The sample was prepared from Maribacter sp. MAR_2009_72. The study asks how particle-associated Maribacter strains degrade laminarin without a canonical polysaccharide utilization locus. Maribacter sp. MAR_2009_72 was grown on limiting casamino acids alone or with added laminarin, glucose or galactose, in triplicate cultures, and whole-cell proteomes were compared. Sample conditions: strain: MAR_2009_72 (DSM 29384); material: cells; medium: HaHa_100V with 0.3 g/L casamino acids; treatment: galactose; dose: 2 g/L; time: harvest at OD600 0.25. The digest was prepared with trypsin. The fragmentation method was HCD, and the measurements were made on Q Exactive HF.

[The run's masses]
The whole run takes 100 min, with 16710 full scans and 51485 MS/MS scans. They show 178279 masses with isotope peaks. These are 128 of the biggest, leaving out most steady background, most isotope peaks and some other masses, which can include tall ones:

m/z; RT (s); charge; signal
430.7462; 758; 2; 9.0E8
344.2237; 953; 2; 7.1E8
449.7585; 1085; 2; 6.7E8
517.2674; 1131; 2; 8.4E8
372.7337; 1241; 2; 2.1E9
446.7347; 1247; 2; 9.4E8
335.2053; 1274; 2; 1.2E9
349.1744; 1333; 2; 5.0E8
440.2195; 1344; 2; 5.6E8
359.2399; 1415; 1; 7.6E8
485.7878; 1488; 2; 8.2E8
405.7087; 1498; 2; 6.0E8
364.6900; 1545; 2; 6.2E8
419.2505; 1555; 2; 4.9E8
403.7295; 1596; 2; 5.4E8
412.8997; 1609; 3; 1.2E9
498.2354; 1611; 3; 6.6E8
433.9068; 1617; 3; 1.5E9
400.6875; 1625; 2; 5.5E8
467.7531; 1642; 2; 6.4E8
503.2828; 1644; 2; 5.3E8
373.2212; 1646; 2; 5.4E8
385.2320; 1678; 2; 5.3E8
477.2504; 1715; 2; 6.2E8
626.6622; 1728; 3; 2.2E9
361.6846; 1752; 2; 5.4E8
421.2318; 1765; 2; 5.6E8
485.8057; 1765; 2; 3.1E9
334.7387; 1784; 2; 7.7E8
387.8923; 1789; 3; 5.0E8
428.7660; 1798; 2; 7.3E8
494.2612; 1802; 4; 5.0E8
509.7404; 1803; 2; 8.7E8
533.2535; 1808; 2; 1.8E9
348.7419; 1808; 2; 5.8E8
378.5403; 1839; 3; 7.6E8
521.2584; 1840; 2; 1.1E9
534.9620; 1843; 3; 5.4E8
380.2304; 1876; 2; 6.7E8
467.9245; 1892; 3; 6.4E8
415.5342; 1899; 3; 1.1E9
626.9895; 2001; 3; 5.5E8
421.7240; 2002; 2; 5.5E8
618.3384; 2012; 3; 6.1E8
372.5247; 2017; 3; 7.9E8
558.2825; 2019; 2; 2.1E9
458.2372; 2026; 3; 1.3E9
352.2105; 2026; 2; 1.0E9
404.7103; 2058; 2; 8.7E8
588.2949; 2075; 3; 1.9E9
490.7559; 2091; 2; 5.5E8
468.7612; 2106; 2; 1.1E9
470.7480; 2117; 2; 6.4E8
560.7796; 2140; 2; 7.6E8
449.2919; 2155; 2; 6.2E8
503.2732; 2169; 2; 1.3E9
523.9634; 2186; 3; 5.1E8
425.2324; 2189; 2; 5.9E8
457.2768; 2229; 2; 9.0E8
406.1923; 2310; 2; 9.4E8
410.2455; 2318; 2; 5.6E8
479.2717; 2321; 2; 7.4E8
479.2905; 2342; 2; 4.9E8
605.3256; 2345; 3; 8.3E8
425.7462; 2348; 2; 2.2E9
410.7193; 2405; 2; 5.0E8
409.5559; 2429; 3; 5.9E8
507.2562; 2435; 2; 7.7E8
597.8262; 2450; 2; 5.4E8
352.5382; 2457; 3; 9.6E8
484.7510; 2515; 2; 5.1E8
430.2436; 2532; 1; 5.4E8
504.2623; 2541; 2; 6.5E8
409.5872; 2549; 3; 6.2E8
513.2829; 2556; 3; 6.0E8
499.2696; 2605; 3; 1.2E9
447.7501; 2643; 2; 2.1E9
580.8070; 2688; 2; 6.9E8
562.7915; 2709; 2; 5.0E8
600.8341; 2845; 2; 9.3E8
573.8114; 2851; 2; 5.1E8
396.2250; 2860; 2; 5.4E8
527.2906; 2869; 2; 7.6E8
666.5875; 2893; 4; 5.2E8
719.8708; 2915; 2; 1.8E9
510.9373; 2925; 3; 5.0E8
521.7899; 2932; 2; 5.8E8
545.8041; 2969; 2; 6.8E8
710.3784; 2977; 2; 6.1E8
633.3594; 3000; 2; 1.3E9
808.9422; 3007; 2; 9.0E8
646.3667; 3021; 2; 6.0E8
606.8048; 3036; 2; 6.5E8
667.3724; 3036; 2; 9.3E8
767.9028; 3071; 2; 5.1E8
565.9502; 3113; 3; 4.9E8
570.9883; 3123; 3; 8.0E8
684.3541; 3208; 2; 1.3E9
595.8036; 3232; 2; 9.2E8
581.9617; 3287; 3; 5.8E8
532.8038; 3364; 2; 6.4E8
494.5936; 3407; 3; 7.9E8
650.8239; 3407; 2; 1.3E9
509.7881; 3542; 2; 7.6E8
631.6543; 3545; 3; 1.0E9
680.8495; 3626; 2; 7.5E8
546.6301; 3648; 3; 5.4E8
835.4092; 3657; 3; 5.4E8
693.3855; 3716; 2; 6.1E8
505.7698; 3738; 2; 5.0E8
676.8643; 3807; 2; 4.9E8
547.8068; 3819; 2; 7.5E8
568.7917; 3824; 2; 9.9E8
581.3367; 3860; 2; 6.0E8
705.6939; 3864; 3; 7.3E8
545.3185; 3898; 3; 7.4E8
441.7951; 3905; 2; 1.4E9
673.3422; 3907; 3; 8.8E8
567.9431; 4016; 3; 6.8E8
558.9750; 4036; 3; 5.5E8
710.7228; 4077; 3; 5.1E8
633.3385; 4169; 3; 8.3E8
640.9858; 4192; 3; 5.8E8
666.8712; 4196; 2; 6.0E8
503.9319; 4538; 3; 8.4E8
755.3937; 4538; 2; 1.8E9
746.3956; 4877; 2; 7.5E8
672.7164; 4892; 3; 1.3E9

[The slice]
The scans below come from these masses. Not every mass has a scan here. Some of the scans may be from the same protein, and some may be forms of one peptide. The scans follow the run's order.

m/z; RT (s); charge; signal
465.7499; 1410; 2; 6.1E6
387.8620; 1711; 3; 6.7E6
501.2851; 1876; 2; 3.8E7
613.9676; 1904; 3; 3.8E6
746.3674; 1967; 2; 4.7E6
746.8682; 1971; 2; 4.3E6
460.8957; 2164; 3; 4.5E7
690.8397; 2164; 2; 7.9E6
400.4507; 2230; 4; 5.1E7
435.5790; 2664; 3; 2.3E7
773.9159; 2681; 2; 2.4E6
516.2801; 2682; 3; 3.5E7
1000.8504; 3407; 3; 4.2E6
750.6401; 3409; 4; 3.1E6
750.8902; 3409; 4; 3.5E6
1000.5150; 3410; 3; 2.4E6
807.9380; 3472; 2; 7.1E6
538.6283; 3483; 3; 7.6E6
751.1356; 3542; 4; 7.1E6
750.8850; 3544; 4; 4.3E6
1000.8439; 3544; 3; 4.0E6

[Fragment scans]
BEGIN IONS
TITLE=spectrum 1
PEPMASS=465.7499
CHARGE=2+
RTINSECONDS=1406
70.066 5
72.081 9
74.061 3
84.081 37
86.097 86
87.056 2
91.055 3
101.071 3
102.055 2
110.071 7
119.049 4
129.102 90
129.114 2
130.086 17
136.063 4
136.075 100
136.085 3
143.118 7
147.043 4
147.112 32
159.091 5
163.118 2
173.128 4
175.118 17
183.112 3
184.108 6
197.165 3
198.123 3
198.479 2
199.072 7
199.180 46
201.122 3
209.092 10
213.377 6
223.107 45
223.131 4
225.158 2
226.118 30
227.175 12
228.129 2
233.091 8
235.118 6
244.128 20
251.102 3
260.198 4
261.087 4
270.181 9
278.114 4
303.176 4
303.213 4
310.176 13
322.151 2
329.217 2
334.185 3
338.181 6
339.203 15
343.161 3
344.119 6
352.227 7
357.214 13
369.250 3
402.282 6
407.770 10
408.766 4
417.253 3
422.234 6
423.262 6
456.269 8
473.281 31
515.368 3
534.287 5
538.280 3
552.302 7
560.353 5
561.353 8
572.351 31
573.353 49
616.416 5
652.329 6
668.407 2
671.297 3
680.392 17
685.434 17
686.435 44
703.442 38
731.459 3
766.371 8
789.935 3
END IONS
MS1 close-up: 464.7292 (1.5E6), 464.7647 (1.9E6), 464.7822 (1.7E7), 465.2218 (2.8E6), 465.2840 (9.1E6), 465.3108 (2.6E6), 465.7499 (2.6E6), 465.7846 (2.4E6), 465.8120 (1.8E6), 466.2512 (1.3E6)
Proposed peptide: SYKEYLK - secure
Identified fragments: {"imm(Y)": 136.075, "y(1)-H2O": 129.102, "imm(L/I)": 86.097, "a(2)": 223.107, "imm(K-NH3)": 84.081, "y(1)": 147.112, "y(5)": 680.392, "y(1)-NH3": 130.086, "b(2)-H2O": 233.091, "b(6)-H2O": 766.371, "y(4)": 552.302, "y(3)": 423.262, "y(6)++": 422.234, "y(4)-H2O": 534.287, "y(2)": 260.198, "b(2)": 251.102, "b(5)": 671.297, "imm(E)": 102.055}
Further peaks fit a co-eluting peptide: DKLVGIQR (2+, m/z 464.78): y(1) 175.118, b(2) 244.128, y(2) 303.176, b(3) 357.214, y(4) 473.281, y(5) 572.351, y(6) 685.434

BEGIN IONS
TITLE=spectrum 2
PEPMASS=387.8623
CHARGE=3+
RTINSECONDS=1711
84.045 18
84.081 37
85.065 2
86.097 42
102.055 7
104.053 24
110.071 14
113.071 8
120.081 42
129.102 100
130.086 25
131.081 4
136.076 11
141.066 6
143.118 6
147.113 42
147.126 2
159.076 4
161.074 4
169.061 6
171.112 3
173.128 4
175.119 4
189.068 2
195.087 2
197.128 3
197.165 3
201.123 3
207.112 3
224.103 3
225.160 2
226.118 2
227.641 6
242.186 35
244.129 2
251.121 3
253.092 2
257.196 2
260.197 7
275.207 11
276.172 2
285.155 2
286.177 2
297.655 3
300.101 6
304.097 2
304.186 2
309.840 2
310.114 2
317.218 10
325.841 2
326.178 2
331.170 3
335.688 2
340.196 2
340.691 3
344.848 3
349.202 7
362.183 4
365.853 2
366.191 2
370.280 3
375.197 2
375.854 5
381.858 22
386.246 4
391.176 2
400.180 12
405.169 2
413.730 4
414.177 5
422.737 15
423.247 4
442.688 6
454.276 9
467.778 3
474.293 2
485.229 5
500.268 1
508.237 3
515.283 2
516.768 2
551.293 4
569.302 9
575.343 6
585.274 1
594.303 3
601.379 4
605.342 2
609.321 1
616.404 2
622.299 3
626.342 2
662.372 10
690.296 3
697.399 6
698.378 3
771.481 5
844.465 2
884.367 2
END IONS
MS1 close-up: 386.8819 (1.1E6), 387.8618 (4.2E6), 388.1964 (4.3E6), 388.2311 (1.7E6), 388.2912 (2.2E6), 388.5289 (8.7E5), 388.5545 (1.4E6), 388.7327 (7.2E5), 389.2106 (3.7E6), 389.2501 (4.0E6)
Proposed peptide: EGMFKDHGIK - secure
Identified fragments: {"y(1)-H2O": 129.102, "y(1)": 147.113, "imm(L/I)": 86.097, "imm(F)": 120.081, "imm(K-NH3)": 84.081, "y(2)-H2O": 242.186, "y(1)-NH3": 130.086, "imm(M)": 104.053, "p-H2O+++": 381.858, "imm(E-H2O)": 84.045, "y(7)++": 422.737, "imm(H)": 110.071, "y(3)": 317.218, "y(5)": 569.302, "y(4)": 454.276, "y(2)": 260.197, "y(6)++": 349.202, "a(1)": 102.055, "y(4)++": 227.641, "b(2)-H2O": 169.061, "y(6)": 697.399, "GI-CO internal": 143.118, "b(8)-H2O++": 442.688, "b(3)-H2O": 300.101, "b(7)-H2O++": 414.177, "y(5)-H2O": 551.293, "y(7)-H2O++": 413.730, "GM-CO internal": 161.074, "a(2)": 159.076, "b(6)-H2O": 690.296, "y(6)-NH3++": 340.691, "y(9)+++": 344.848, "b(9)++": 508.237, "GI internal": 171.112, "b(8)-H2O": 884.367, "y(6)-H2O++": 340.196, "DHG internal": 310.114, "y(5)++": 285.155, "y(7)": 844.465, "FK internal": 276.172, "DH internal": 253.092, "HG internal": 195.087, "y(8)+++ isotope": 326.178, "GM internal": 189.068, "y(8)+++": 325.841, "y(9)++": 516.768, "KD internal": 244.129}

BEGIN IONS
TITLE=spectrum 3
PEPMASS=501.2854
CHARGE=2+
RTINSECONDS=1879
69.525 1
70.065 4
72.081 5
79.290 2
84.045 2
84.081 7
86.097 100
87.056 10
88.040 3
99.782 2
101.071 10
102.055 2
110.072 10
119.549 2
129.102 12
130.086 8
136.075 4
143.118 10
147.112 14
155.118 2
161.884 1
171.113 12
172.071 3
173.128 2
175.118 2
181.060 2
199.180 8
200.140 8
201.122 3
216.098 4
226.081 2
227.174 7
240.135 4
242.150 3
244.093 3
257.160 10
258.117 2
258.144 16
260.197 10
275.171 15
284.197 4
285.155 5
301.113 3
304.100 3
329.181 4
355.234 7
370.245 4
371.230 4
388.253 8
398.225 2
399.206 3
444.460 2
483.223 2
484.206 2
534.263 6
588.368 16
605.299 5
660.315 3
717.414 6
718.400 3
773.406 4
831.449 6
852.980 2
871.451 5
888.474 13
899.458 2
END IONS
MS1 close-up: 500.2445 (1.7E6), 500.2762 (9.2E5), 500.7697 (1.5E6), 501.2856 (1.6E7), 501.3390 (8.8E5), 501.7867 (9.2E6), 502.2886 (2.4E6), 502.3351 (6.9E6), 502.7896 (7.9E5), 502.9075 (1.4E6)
Proposed peptide: LGNKEEAIK - favoured
Identified fragments: {"imm(L/I)": 86.097, "KE internal": 258.144, "y(1)": 147.112, "y(8)": 888.474, "y(1)-H2O": 129.102, "b(2)": 171.113, "a(3)": 257.160, "imm(N)": 87.056, "y(2)": 260.197, "a(2)": 143.118, "y(1)-NH3": 130.086, "imm(K-NH3)": 84.081, "y(6)": 717.414, "y(7)": 831.449, "b(3)": 285.155, "y(8)-NH3": 871.451, "KE-H2O internal": 240.135, "GN internal": 172.071, "imm(E-H2O)": 84.045, "imm(E)": 102.055}

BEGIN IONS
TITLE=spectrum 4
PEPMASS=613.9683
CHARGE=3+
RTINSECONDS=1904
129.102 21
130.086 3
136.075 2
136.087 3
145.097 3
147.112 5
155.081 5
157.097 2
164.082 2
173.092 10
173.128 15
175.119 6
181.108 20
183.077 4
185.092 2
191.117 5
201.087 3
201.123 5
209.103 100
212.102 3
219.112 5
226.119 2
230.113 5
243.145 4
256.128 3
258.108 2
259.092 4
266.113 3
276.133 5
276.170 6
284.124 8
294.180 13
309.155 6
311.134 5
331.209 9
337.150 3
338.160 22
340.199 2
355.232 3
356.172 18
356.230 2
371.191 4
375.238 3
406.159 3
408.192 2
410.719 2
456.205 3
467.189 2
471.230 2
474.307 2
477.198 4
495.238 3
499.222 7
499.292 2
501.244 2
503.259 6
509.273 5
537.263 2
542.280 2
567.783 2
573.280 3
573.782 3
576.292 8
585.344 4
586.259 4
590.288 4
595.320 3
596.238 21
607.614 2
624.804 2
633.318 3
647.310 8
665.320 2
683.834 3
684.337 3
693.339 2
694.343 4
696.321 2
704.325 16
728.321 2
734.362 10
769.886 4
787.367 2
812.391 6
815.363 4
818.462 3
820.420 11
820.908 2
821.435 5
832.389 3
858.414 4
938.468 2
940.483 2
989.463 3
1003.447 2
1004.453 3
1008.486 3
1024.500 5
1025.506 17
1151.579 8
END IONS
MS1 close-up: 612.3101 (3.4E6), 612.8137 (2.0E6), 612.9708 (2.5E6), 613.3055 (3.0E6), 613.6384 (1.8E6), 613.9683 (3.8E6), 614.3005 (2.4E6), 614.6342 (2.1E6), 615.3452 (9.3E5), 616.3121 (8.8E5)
Proposed peptide: EATATTNPNKFQQDFK - secure
Identified fragments: {"y(1)-H2O": 129.102, "y(2)": 294.180, "a(2)": 173.092, "y(12)++": 734.362, "y(9)++": 576.292, "y(5)-H2O": 647.310, "b(3)-H2O": 284.124, "y(9)": 1151.579, "y(2)-H2O": 276.170, "y(6)": 812.391, "y(1)": 147.112, "y(13)++": 769.886, "b(2)-H2O": 183.077, "y(11)++ isotope": 684.337, "y(11)++": 683.834, "y(10)++": 633.318, "b(5)-H2O": 456.205, "y(1)-NH3": 130.086, "b(2)": 201.087, "y(9)-NH3++": 567.783, "y(5)": 665.320, "y(4)": 537.263, "y(7)": 940.483, "y(10)-NH3++": 624.804}

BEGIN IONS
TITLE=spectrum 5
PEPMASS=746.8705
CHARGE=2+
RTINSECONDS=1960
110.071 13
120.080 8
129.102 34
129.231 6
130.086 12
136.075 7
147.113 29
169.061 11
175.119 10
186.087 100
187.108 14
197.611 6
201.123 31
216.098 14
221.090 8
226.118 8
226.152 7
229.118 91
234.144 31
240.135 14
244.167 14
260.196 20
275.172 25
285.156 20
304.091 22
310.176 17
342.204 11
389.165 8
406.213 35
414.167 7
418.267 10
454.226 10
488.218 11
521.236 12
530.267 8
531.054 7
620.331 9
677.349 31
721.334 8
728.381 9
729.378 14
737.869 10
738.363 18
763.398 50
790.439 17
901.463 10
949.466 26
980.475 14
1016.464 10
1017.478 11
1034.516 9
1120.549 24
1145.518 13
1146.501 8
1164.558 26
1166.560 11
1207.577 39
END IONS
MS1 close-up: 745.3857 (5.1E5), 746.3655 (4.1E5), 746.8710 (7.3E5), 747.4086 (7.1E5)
Proposed peptide: ANVSSDQLGSDAISK via the M+1 peak - secure
Identified fragments: {"b(2)": 186.087, "y(12)": 1207.577, "y(1)-H2O": 129.102, "y(2)": 234.144, "y(7)": 677.349, "y(1)": 147.113, "y(11)": 1120.549, "b(3)": 285.156, "y(8)": 790.439, "b(12)": 1145.518, "y(1)-NH3": 130.086, "b(2)-NH3": 169.061, "y(9)-NH3": 901.463, "p-NH3++": 737.869, "y(4)": 418.267, "y(6)": 620.331, "VSSD internal": 389.165}

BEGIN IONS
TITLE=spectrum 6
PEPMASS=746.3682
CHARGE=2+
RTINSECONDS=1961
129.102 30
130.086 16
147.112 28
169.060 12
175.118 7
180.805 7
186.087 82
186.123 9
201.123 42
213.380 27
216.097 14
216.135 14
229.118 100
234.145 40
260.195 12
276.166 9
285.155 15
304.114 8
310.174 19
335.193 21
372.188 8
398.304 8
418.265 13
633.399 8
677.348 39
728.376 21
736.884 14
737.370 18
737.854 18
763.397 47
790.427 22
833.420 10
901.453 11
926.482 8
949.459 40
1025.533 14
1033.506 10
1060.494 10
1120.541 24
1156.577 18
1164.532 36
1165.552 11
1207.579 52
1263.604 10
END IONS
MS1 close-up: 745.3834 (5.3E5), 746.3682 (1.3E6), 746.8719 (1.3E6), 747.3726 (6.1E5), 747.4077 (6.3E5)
Proposed peptide: ANVSSDQLGSDAISK - secure
Identified fragments: {"b(2)": 186.087, "y(12)": 1207.579, "IS internal": 201.123, "y(2)": 234.145, "y(7)": 677.348, "y(1)-H2O": 129.102, "y(1)": 147.112, "y(11)": 1120.541, "y(8)": 790.427, "p-H2O++": 737.370, "p-NH3++": 737.854, "y(1)-NH3": 130.086, "b(3)": 285.155, "y(2)-H2O": 216.135, "y(4)": 418.265, "b(2)-NH3": 169.060, "y(9)-NH3": 901.453, "y(10)": 1033.506, "b(4)": 372.188}

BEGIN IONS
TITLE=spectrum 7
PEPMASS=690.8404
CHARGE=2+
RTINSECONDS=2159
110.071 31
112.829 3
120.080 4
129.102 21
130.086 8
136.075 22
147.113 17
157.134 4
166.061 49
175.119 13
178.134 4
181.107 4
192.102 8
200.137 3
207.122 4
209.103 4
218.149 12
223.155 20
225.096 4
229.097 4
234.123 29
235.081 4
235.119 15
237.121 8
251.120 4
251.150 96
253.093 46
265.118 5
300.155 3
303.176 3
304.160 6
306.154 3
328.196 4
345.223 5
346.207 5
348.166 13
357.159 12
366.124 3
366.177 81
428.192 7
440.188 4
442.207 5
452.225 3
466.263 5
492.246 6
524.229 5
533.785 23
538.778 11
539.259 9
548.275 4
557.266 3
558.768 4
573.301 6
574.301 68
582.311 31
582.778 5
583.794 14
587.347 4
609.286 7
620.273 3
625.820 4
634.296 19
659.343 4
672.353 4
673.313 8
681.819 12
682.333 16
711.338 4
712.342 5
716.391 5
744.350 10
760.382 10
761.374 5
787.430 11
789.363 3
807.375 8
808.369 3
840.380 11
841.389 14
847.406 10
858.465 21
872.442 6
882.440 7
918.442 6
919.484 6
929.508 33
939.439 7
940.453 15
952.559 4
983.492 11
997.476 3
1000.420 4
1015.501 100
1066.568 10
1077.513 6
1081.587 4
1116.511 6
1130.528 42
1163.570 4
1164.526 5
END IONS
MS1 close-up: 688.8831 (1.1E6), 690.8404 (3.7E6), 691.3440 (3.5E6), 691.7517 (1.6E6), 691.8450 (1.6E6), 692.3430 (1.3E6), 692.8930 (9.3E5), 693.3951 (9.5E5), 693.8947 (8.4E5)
Proposed peptide: IHDPASWPMQAK - secure
Identified fragments: {"y(9)": 1015.501, "b(2)": 251.150, "b(3)": 366.177, "y(5)": 574.301, "HD internal": 253.093, "y(10)": 1130.528, "imm(H)": 110.071, "y(1)-H2O": 129.102, "a(2)": 223.155, "y(11)++": 634.296, "y(1)": 147.113, "b(3)-H2O": 348.166, "PMQ internal": 357.159, "y(2)": 218.149, "y(6)": 760.382, "y(7)": 847.406, "PASWP internal": 539.259, "b(7)": 807.375, "y(1)-NH3": 130.086, "PMQA internal": 428.192, "y(8)": 918.442, "y(3)": 346.207, "PASW internal": 442.207, "HD-CO internal": 225.096, "y(3)-H2O": 328.196, "y(2)-H2O": 200.137, "b(7)-H2O": 789.363}

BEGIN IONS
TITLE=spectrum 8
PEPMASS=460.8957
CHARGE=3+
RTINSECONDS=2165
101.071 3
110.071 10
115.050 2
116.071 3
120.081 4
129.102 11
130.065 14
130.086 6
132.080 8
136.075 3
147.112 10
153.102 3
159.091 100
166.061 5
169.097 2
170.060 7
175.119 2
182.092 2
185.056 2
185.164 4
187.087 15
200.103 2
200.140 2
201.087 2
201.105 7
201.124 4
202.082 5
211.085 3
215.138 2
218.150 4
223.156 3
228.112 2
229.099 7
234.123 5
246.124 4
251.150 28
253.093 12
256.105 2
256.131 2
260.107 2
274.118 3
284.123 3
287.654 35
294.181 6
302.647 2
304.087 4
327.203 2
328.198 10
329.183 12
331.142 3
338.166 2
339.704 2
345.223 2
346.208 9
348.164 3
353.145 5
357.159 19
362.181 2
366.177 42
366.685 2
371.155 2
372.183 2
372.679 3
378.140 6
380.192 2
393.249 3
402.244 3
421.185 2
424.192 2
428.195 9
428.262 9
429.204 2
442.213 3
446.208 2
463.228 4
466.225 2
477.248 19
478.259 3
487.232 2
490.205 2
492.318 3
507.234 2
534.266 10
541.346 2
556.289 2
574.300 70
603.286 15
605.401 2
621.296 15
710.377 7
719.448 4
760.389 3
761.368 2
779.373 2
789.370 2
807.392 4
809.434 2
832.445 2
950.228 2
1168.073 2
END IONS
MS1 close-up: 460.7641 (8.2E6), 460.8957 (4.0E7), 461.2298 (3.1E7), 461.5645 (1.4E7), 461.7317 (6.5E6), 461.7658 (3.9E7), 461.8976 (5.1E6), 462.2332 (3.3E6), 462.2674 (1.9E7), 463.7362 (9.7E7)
The same neutral mass as scan 7, in a different charge state and at about the same time. Shared peaks include scan 7's b(2), b(3), y(1), y(2), y(3) and y(5).
Proposed peptide: IHDPASWPMQAK - secure
Identified fragments: {"imm(W)": 159.091, "y(5)": 574.300, "b(3)": 366.177, "y(5)++": 287.654, "b(2)": 251.150, "y(4)": 477.248, "PMQ internal": 357.159, "b(6)": 621.296, "b(6)-H2O": 603.286, "HD internal": 253.093, "y(3)-NH3": 329.183, "y(1)-H2O": 129.102, "b(5)": 534.266, "y(3)-H2O": 328.198, "y(1)": 147.112, "imm(H)": 110.071, "y(3)": 346.208, "PMQA internal": 428.195, "PM internal": 229.099, "PM-CO internal": 201.105, "y(1)-NH3": 130.086, "y(2)": 218.150, "SW-CO internal": 246.124, "b(4)": 463.228, "y(2)-NH3": 201.124, "SW internal": 274.118, "MQA internal": 331.142, "a(2)": 223.156, "imm(Q)": 101.071, "b(3)-H2O": 348.164, "DPA internal": 284.123, "HDPA internal": 421.185, "DPAS internal": 371.155, "y(2)-H2O": 200.140, "PAS internal": 256.131, "b(7)-H2O": 789.370, "MQ internal": 260.107, "QA internal": 200.103, "PA internal": 169.097, "y(6)-NH3++": 372.183}

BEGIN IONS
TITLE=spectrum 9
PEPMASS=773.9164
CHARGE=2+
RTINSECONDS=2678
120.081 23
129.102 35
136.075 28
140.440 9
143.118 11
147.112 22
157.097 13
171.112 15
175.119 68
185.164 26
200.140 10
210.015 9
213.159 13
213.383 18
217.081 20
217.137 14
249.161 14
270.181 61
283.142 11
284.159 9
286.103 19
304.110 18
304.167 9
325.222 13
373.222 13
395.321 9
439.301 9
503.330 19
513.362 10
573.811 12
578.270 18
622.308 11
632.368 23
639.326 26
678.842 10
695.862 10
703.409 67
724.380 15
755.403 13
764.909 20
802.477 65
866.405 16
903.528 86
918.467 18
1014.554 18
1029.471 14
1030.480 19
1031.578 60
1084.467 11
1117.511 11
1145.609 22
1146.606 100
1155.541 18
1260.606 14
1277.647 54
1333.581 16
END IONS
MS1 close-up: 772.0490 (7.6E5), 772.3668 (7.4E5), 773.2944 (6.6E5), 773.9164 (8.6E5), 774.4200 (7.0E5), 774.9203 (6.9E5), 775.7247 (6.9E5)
Proposed peptide: VGIMDQTVAESIKR - secure
Identified fragments: {"y(10)": 1146.606, "y(8)": 903.528, "y(1)": 175.119, "y(6)": 703.409, "y(7)": 802.477, "b(3)": 270.181, "y(9)": 1031.578, "y(11)": 1277.647, "a(2)": 129.102, "y(11)++": 639.326, "y(5)": 632.368, "ES internal": 217.081, "p-H2O++": 764.909, "y(4)": 503.330, "y(9)-NH3": 1014.554, "GI internal": 171.112, "y(13)++": 724.380, "y(11)-NH3": 1260.606, "b(2)": 157.097, "y(10)++": 573.811, "GI-CO internal": 143.118, "y(12)++": 695.862}

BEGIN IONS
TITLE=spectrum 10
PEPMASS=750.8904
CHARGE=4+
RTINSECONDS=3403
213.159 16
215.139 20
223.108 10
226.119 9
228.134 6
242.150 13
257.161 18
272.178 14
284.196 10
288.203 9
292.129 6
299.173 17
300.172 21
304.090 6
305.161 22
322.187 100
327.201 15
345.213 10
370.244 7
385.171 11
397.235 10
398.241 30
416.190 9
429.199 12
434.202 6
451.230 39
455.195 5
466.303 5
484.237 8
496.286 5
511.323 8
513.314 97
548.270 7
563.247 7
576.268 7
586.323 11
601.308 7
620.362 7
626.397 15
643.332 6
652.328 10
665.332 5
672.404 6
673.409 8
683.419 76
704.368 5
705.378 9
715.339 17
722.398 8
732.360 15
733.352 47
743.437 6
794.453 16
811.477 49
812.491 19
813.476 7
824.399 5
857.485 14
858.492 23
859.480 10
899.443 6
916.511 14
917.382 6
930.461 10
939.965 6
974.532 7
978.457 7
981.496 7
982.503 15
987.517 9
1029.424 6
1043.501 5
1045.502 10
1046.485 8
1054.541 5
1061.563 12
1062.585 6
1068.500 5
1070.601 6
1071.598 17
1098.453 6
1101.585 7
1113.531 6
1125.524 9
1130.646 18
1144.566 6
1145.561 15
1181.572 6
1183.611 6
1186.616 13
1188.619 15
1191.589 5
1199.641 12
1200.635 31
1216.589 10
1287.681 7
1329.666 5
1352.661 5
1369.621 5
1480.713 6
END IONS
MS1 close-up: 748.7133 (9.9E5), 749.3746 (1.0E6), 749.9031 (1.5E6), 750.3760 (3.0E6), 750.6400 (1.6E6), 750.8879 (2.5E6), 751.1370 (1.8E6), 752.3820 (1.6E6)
Proposed peptide: VLNAIQTAVTENGAHQYQSYQGLPQLR via the M+1 peak - secure
Identified fragments: {"y(4)": 513.314, "y(6)": 683.419, "b(4)": 398.241, "y(4)++": 257.161, "LNA internal": 299.173, "b(2)": 213.159, "y(12)-NH3++": 732.360, "b(3)": 327.201, "y(5)": 626.397, "y(9)": 1061.563, "y(18)++": 1045.502, "y(16)++": 930.461, "y(2)": 288.203, "b(5)": 511.323, "y(8)": 974.532, "a(4)": 370.244, "y(4)-NH3": 496.286}

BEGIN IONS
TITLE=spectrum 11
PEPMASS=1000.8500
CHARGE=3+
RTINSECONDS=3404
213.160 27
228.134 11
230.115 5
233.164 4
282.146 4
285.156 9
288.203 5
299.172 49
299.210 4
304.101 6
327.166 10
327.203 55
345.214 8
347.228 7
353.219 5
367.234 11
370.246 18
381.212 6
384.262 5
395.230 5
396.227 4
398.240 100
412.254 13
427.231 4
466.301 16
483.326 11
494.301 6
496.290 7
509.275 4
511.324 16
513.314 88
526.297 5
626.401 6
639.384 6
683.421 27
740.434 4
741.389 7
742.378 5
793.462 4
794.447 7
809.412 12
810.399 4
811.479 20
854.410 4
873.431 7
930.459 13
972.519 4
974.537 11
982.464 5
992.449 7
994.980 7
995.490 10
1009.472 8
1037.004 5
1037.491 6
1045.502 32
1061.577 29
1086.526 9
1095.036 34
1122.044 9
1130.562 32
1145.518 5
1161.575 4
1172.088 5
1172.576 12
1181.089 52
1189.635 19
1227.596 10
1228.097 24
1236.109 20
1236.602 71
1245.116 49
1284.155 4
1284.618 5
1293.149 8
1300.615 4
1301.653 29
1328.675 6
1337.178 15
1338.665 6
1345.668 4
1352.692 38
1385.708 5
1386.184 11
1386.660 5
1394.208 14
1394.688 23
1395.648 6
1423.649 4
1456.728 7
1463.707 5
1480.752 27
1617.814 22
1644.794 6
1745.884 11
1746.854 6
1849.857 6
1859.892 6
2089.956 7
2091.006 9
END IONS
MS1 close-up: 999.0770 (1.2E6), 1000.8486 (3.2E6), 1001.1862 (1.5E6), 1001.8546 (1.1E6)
Proposed peptide: VLNAIQTAVTENGAHQYQSYQGLPQLR via the M+1 peak - secure
Identified fragments: {"b(4)": 398.240, "y(4)": 513.314, "y(22)-NH3++": 1236.602, "b(3)": 327.203, "y(21)++": 1181.089, "y(22)++": 1245.116, "LNA internal": 299.172, "y(11)": 1352.692, "b(20)++": 1095.036, "y(18)++": 1045.502, "y(20)++": 1130.562, "y(23)++": 1301.653, "y(9)": 1061.577, "y(12)": 1480.752, "b(2)": 213.160, "y(6)": 683.421, "y(13)": 1617.814, "y(22)-H2O++": 1236.109, "b(8)": 811.479, "y(10)": 1189.635, "a(4)": 370.246, "b(5)": 511.324, "y(24)++": 1337.178, "y(25)++": 1394.208, "LNAI internal": 412.254, "y(16)++": 930.459, "y(21)-NH3++": 1172.576, "y(13)++": 809.412, "y(15)": 1745.884, "y(8)": 974.537, "a(5)": 483.326, "LN internal": 228.134, "y(17)++ isotope": 995.490, "b(20)-NH3++": 1086.526, "y(20)-NH3++": 1122.044, "y(23)-NH3++": 1293.149, "b(8)-NH3": 794.447, "y(15)++": 873.431, "y(17)++": 994.980, "y(4)-NH3": 496.290, "y(5)": 626.401, "b(5)-NH3": 494.301, "b(4)-NH3": 381.212, "y(16)": 1859.892, "b(6)": 639.384, "y(24)-NH3++": 1328.675, "QT internal": 230.115, "y(18)-NH3++": 1037.004, "y(21)-H2O++": 1172.088, "y(2)": 288.203, "b(7)": 740.434, "NAIQ internal": 427.231, "a(3)": 299.210, "b(8)-H2O": 793.462, "QGLP internal": 396.227}

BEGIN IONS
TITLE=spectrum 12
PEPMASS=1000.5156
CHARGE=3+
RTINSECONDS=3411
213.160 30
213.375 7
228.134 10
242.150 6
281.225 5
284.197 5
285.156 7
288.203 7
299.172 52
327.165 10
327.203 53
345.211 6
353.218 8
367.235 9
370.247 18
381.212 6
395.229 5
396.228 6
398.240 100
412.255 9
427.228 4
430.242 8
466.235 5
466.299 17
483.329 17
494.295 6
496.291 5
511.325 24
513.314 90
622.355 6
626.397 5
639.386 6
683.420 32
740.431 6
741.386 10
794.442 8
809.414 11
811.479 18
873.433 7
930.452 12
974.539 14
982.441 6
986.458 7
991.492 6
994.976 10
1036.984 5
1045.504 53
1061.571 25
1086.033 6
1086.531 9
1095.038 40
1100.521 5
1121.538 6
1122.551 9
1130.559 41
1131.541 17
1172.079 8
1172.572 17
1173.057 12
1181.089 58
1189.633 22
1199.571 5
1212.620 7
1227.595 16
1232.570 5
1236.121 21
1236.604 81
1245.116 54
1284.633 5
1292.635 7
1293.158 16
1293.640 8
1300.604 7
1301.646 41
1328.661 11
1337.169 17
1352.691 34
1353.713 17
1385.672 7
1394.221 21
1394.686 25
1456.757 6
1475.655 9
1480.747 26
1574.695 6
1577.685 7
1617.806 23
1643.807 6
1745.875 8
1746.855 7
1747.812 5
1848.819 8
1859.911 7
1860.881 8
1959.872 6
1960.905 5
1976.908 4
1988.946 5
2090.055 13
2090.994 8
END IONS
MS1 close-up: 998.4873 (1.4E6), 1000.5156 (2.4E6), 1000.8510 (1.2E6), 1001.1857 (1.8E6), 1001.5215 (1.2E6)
Proposed peptide: VLNAIQTAVTENGAHQYQSYQGLPQLR - secure
Identified fragments: {"b(4)": 398.240, "y(4)": 513.314, "y(22)-NH3++": 1236.604, "y(21)++": 1181.089, "y(22)++": 1245.116, "b(3)": 327.203, "y(18)++": 1045.504, "LNA internal": 299.172, "y(23)++": 1301.646, "y(20)++": 1130.559, "b(20)++": 1095.038, "y(11)": 1352.691, "y(6)": 683.420, "b(2)": 213.160, "y(12)": 1480.747, "y(9)": 1061.571, "b(5)": 511.325, "y(13)": 1617.806, "y(10)": 1189.633, "y(22)-H2O++": 1236.121, "b(8)": 811.479, "a(4)": 370.247, "y(24)++": 1337.169, "y(21)-NH3++": 1172.572, "a(5)": 483.329, "y(23)-NH3++": 1293.158, "y(8)": 974.539, "y(16)++": 930.452, "y(13)++": 809.414, "y(24)-NH3++": 1328.661, "LN internal": 228.134, "y(17)++": 994.976, "b(20)-NH3++": 1086.531, "LNAI internal": 412.255, "y(15)": 1745.875, "y(21)-H2O++": 1172.079, "b(8)-NH3": 794.442, "y(25)-NH3++": 1385.672, "y(15)++": 873.433, "y(2)": 288.203, "y(16)": 1859.911, "y(17)-NH3++": 986.458, "b(24)++": 1292.635, "b(7)": 740.431, "b(5)-NH3": 494.295, "b(6)": 639.386, "b(20)-H2O++": 1086.033, "b(4)-NH3": 381.212, "b(6)-NH3": 622.355, "IQ internal": 242.150, "y(20)-H2O++": 1121.538, "y(17)": 1988.946, "y(5)": 626.397, "y(4)-NH3": 496.291, "y(18)-NH3++": 1036.984, "NAIQ internal": 427.228}

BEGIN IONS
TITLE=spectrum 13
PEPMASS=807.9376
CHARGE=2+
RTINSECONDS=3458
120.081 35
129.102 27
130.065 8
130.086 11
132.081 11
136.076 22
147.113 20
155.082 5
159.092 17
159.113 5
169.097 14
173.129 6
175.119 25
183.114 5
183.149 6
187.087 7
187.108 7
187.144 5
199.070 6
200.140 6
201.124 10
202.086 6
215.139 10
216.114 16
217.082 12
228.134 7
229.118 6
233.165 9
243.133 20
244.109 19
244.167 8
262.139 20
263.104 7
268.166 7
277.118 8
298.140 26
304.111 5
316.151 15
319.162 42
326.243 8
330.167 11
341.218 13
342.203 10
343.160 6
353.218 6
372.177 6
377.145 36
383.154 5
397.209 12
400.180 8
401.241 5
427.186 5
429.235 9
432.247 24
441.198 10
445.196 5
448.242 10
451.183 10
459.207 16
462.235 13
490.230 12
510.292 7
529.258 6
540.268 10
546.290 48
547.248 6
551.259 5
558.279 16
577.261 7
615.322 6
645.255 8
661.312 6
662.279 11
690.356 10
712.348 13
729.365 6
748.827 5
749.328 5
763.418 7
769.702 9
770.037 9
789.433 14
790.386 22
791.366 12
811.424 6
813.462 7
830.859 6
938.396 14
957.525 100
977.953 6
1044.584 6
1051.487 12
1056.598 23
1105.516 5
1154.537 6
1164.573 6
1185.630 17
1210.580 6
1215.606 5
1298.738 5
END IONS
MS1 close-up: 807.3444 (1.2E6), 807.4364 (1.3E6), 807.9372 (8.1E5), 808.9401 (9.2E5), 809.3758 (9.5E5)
Proposed peptide: VSELEVPAVEISDVK via the M+1 peak - secure
Identified fragments: {"y(9)": 957.525, "y(1)-H2O": 129.102, "b(3)-H2O": 298.140, "y(10)": 1056.598, "y(1)": 147.113, "y(11)": 1185.630, "b(5)": 558.279, "SELE internal": 459.207, "b(3)": 316.151, "y(7)": 789.433, "b(2)-H2O": 169.097, "EVPA internal": 397.209, "SEL internal": 330.167, "y(1)-NH3": 130.086, "b(5)-H2O": 540.268, "LEV internal": 342.203, "y(4)": 448.242, "b(4)": 429.235, "b(2)": 187.108, "VPA internal": 268.166, "PAVEI internal": 510.292, "ELE internal": 372.177, "EISD internal": 445.196, "y(12)": 1298.738, "a(4)": 401.241, "a(2)": 159.113}

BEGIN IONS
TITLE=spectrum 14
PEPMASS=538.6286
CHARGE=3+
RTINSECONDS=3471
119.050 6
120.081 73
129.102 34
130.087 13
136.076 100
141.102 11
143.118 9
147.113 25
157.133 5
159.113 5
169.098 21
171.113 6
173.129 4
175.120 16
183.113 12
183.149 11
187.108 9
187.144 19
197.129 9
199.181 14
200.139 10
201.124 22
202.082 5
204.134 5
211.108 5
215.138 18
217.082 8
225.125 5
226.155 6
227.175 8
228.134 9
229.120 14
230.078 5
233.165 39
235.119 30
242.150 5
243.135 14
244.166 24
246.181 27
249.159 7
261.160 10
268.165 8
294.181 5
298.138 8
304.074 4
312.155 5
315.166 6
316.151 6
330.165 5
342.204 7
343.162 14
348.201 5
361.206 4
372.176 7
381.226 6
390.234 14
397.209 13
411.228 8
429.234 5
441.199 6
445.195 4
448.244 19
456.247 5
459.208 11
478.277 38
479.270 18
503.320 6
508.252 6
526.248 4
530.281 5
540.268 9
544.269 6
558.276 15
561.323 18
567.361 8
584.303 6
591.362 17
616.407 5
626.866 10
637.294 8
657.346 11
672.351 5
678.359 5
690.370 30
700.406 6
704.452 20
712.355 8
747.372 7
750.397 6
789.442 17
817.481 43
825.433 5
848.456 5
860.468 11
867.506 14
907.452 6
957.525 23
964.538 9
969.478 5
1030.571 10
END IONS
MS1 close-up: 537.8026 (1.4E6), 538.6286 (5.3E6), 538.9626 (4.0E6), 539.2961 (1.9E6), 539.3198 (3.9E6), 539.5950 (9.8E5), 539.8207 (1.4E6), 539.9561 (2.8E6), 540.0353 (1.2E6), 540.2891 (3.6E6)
Proposed peptide: VSELEVPAVEISDVK - secure
Identified fragments: {"y(1)-H2O": 129.102, "y(6)": 690.370, "y(2)": 246.181, "y(1)": 147.113, "y(9)": 957.525, "b(2)-H2O": 169.098, "y(4)": 448.244, "y(5)": 561.323, "y(9)++": 479.270, "y(7)": 789.442, "b(5)": 558.276, "y(1)-NH3": 130.087, "EVPA internal": 397.209, "SELE internal": 459.208, "y(8)": 860.468, "b(6)": 657.346, "b(5)-H2O": 540.268, "b(2)": 187.108, "VPA internal": 268.165, "b(3)-H2O": 298.138, "b(4)-H2O": 411.228, "LEV internal": 342.204, "ELE internal": 372.176, "b(3)": 316.151, "SEL internal": 330.165, "a(2)": 159.113, "b(8)": 825.433, "y(6)-H2O": 672.351, "b(4)": 429.234, "a(5)": 530.281, "SEL-H2O internal": 312.155, "y(3)": 361.206, "EISD internal": 445.195}
Further peaks fit a co-eluting peptide: LFSNLLSVGK (2+, m/z 539.32): y(2) 204.134, b(2) 261.160, y(4) 390.234, y(5) 503.320, y(6) 616.407, y(8) 817.481

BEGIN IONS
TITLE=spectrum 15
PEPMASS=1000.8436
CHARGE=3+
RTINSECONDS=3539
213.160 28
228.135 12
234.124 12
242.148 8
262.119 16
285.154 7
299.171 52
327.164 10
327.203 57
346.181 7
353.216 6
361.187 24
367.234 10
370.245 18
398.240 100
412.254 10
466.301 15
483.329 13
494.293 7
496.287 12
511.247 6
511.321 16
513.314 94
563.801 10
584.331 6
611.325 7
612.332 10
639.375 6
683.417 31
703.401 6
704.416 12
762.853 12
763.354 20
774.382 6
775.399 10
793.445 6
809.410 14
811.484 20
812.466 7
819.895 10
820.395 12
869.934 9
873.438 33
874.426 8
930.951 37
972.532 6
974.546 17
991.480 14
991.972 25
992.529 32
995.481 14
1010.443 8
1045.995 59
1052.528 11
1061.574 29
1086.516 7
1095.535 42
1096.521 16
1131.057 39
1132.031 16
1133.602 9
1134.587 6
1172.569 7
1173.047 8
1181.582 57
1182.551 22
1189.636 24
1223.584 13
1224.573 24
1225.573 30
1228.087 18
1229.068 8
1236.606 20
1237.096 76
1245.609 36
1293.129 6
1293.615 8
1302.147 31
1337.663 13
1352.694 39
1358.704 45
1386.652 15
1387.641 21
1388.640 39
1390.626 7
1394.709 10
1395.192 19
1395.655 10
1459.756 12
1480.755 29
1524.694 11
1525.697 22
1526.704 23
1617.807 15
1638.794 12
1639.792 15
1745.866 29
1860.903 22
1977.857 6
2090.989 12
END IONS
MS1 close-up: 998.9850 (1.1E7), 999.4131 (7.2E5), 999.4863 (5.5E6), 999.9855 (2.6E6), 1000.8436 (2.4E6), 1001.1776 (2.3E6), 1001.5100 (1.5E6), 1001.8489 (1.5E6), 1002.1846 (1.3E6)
Relative to scan 12, the neutral mass is about 0.98 Da heavier. The peaks in common include that scan's y(9), y(10), y(11), y(12), y(13), y(13)++, y(15) and y(15)++. Shifted by that mass, divided by the ion's charge: scan 12's b(20)++ to 1095.535, b(24)++ to 1293.129, y(16) to 1860.903, y(16)++ to 930.951, y(17)++ to 995.481.
Proposed peptide: VLNAIQTAVTEN(deam)GAHQYQSYQGLPQLR - secure
Identified fragments: {"b(4)": 398.240, "y(4)": 513.314, "y(22)-NH3++": 1237.096, "y(18)++": 1045.995, "b(3)": 327.203, "y(21)++": 1181.582, "LNA internal": 299.171, "b(20)++": 1095.535, "y(11)": 1352.694, "y(20)++": 1131.057, "y(16)++": 930.951, "y(22)++": 1245.609, "y(15)++": 873.438, "y(6)": 683.417, "y(23)++": 1302.147, "y(12)": 1480.755, "y(9)": 1061.574, "y(15)": 1745.866, "b(2)": 213.160, "y(10)": 1189.636, "y(16)": 1860.903, "y(7)": 811.484, "y(22)-H2O++": 1236.606, "a(4)": 370.245, "y(8)": 974.546, "b(5)": 511.321, "y(13)": 1617.807, "y(17)++": 995.481, "y(13)++": 809.410, "y(24)++": 1337.663, "a(5)": 483.329, "y(4)-NH3": 496.287, "LN internal": 228.135, "y(18)": 2090.989, "LNAI internal": 412.254, "y(25)++": 1394.709, "y(21)-NH3++": 1173.047, "IQ internal": 242.148, "y(23)-NH3++": 1293.615, "b(5)-NH3": 494.293, "b(20)-H2O++": 1086.516, "y(21)-H2O++": 1172.569, "b(24)++": 1293.129, "b(8)-H2O": 793.445, "b(6)": 639.375}

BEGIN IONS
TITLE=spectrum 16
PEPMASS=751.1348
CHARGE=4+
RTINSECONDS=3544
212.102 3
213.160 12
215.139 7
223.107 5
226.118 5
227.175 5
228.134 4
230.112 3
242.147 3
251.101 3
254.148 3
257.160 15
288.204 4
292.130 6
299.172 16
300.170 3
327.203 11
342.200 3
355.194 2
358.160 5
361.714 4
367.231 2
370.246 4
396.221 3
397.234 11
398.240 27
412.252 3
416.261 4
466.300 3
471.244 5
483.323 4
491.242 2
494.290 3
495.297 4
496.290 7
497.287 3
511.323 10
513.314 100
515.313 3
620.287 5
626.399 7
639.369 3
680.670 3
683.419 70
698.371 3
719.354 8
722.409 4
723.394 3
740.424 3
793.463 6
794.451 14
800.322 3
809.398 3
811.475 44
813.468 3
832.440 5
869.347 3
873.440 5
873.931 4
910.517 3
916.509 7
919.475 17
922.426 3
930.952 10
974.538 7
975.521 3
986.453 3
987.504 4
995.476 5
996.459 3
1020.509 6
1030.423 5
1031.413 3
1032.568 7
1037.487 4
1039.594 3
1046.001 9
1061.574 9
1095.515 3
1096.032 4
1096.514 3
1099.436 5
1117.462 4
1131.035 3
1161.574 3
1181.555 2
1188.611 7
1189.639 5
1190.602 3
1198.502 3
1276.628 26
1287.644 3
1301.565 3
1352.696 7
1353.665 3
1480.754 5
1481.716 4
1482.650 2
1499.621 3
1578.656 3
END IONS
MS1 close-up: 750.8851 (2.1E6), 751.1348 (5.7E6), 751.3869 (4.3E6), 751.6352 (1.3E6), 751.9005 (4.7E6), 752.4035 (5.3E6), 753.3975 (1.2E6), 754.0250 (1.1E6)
Proposed peptide: VLNAIQTAVTEN(deam)GAHQYQSYQGLPQLR via the M+1 peak - probable
Identified fragments: {"y(4)": 513.314, "y(6)": 683.419, "b(8)": 811.475, "b(4)": 398.240, "LNA internal": 299.172, "y(4)++": 257.160, "b(2)": 213.160, "b(3)": 327.203, "y(16)++": 930.952, "b(5)": 511.323, "y(18)++": 1046.001, "y(9)": 1061.574, "y(5)": 626.399, "y(4)-NH3": 496.290, "y(11)": 1352.696, "y(8)": 974.538, "b(8)-H2O": 793.463, "QY internal": 292.130, "SY-CO internal": 223.107, "y(17)++": 995.476, "y(12)": 1480.754, "PQ internal": 226.118, "y(10)": 1189.639, "y(15)++": 873.440, "LN internal": 228.134, "y(18)-NH3++": 1037.487, "y(3)": 416.261, "a(4)": 370.246, "y(2)": 288.204, "QT internal": 230.112, "LNAI internal": 412.252, "IQ internal": 242.147, "b(7)": 740.424, "QGLP internal": 396.221, "QT-H2O internal": 212.102, "SY internal": 251.101}

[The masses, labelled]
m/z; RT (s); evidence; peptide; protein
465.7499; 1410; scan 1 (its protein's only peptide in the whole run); SYKEYLK; Glycosyltransferase, GT2 family (A0ABY0UUI3) (rests on one peptide)
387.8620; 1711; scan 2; EGMFKDHGIK; Predicted 5' DNA nuclease, flap endonuclease-1-like, helix-3-turn-helix (H3TH) domain (A0A1H4KHU5)
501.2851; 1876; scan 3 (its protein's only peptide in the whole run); LGNKEEAIK (uncertain); Serine hydrolase (A0ABU7IYM9), if the peptide is right (rests on one peptide)
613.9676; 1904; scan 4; EATATTNPNKFQQDFK; -
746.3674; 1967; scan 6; ANVSSDQLGSDAISK; -
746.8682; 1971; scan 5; ANVSSDQLGSDAISK via the M+1 peak; -
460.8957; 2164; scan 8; IHDPASWPMQAK; Predicted 5' DNA nuclease, flap endonuclease-1-like, helix-3-turn-helix (H3TH) domain (A0A1H4KHU5)
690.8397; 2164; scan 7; IHDPASWPMQAK; Predicted 5' DNA nuclease, flap endonuclease-1-like, helix-3-turn-helix (H3TH) domain (A0A1H4KHU5)
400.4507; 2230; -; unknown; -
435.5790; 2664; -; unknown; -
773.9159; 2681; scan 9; VGIMDQTVAESIKR; -
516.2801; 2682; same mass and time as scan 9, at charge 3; VGIMDQTVAESIKR; -
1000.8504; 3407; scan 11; VLNAIQTAVTENGAHQYQSYQGLPQLR via the M+1 peak; -
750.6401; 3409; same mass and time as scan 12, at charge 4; VLNAIQTAVTENGAHQYQSYQGLPQLR; -
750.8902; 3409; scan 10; VLNAIQTAVTENGAHQYQSYQGLPQLR via the M+1 peak; -
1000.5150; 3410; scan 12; VLNAIQTAVTENGAHQYQSYQGLPQLR; -
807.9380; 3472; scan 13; VSELEVPAVEISDVK via the M+1 peak; -
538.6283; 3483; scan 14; VSELEVPAVEISDVK; -
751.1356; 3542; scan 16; VLNAIQTAVTEN(deam)GAHQYQSYQGLPQLR via the M+1 peak; -
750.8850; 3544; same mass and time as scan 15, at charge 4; VLNAIQTAVTEN(deam)GAHQYQSYQGLPQLR; -
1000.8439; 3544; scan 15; VLNAIQTAVTEN(deam)GAHQYQSYQGLPQLR; -

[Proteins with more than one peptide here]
- Scans 2, 7 and 8: 2 peptides of Predicted 5' DNA nuclease, flap endonuclease-1-like, helix-3-turn-helix (H3TH) domain (SAMN05192540_0944, A0A1H4KHU5, Maribacter dokdonensis). These scans cover residues 145-154 and 180-191 of its 213 residues.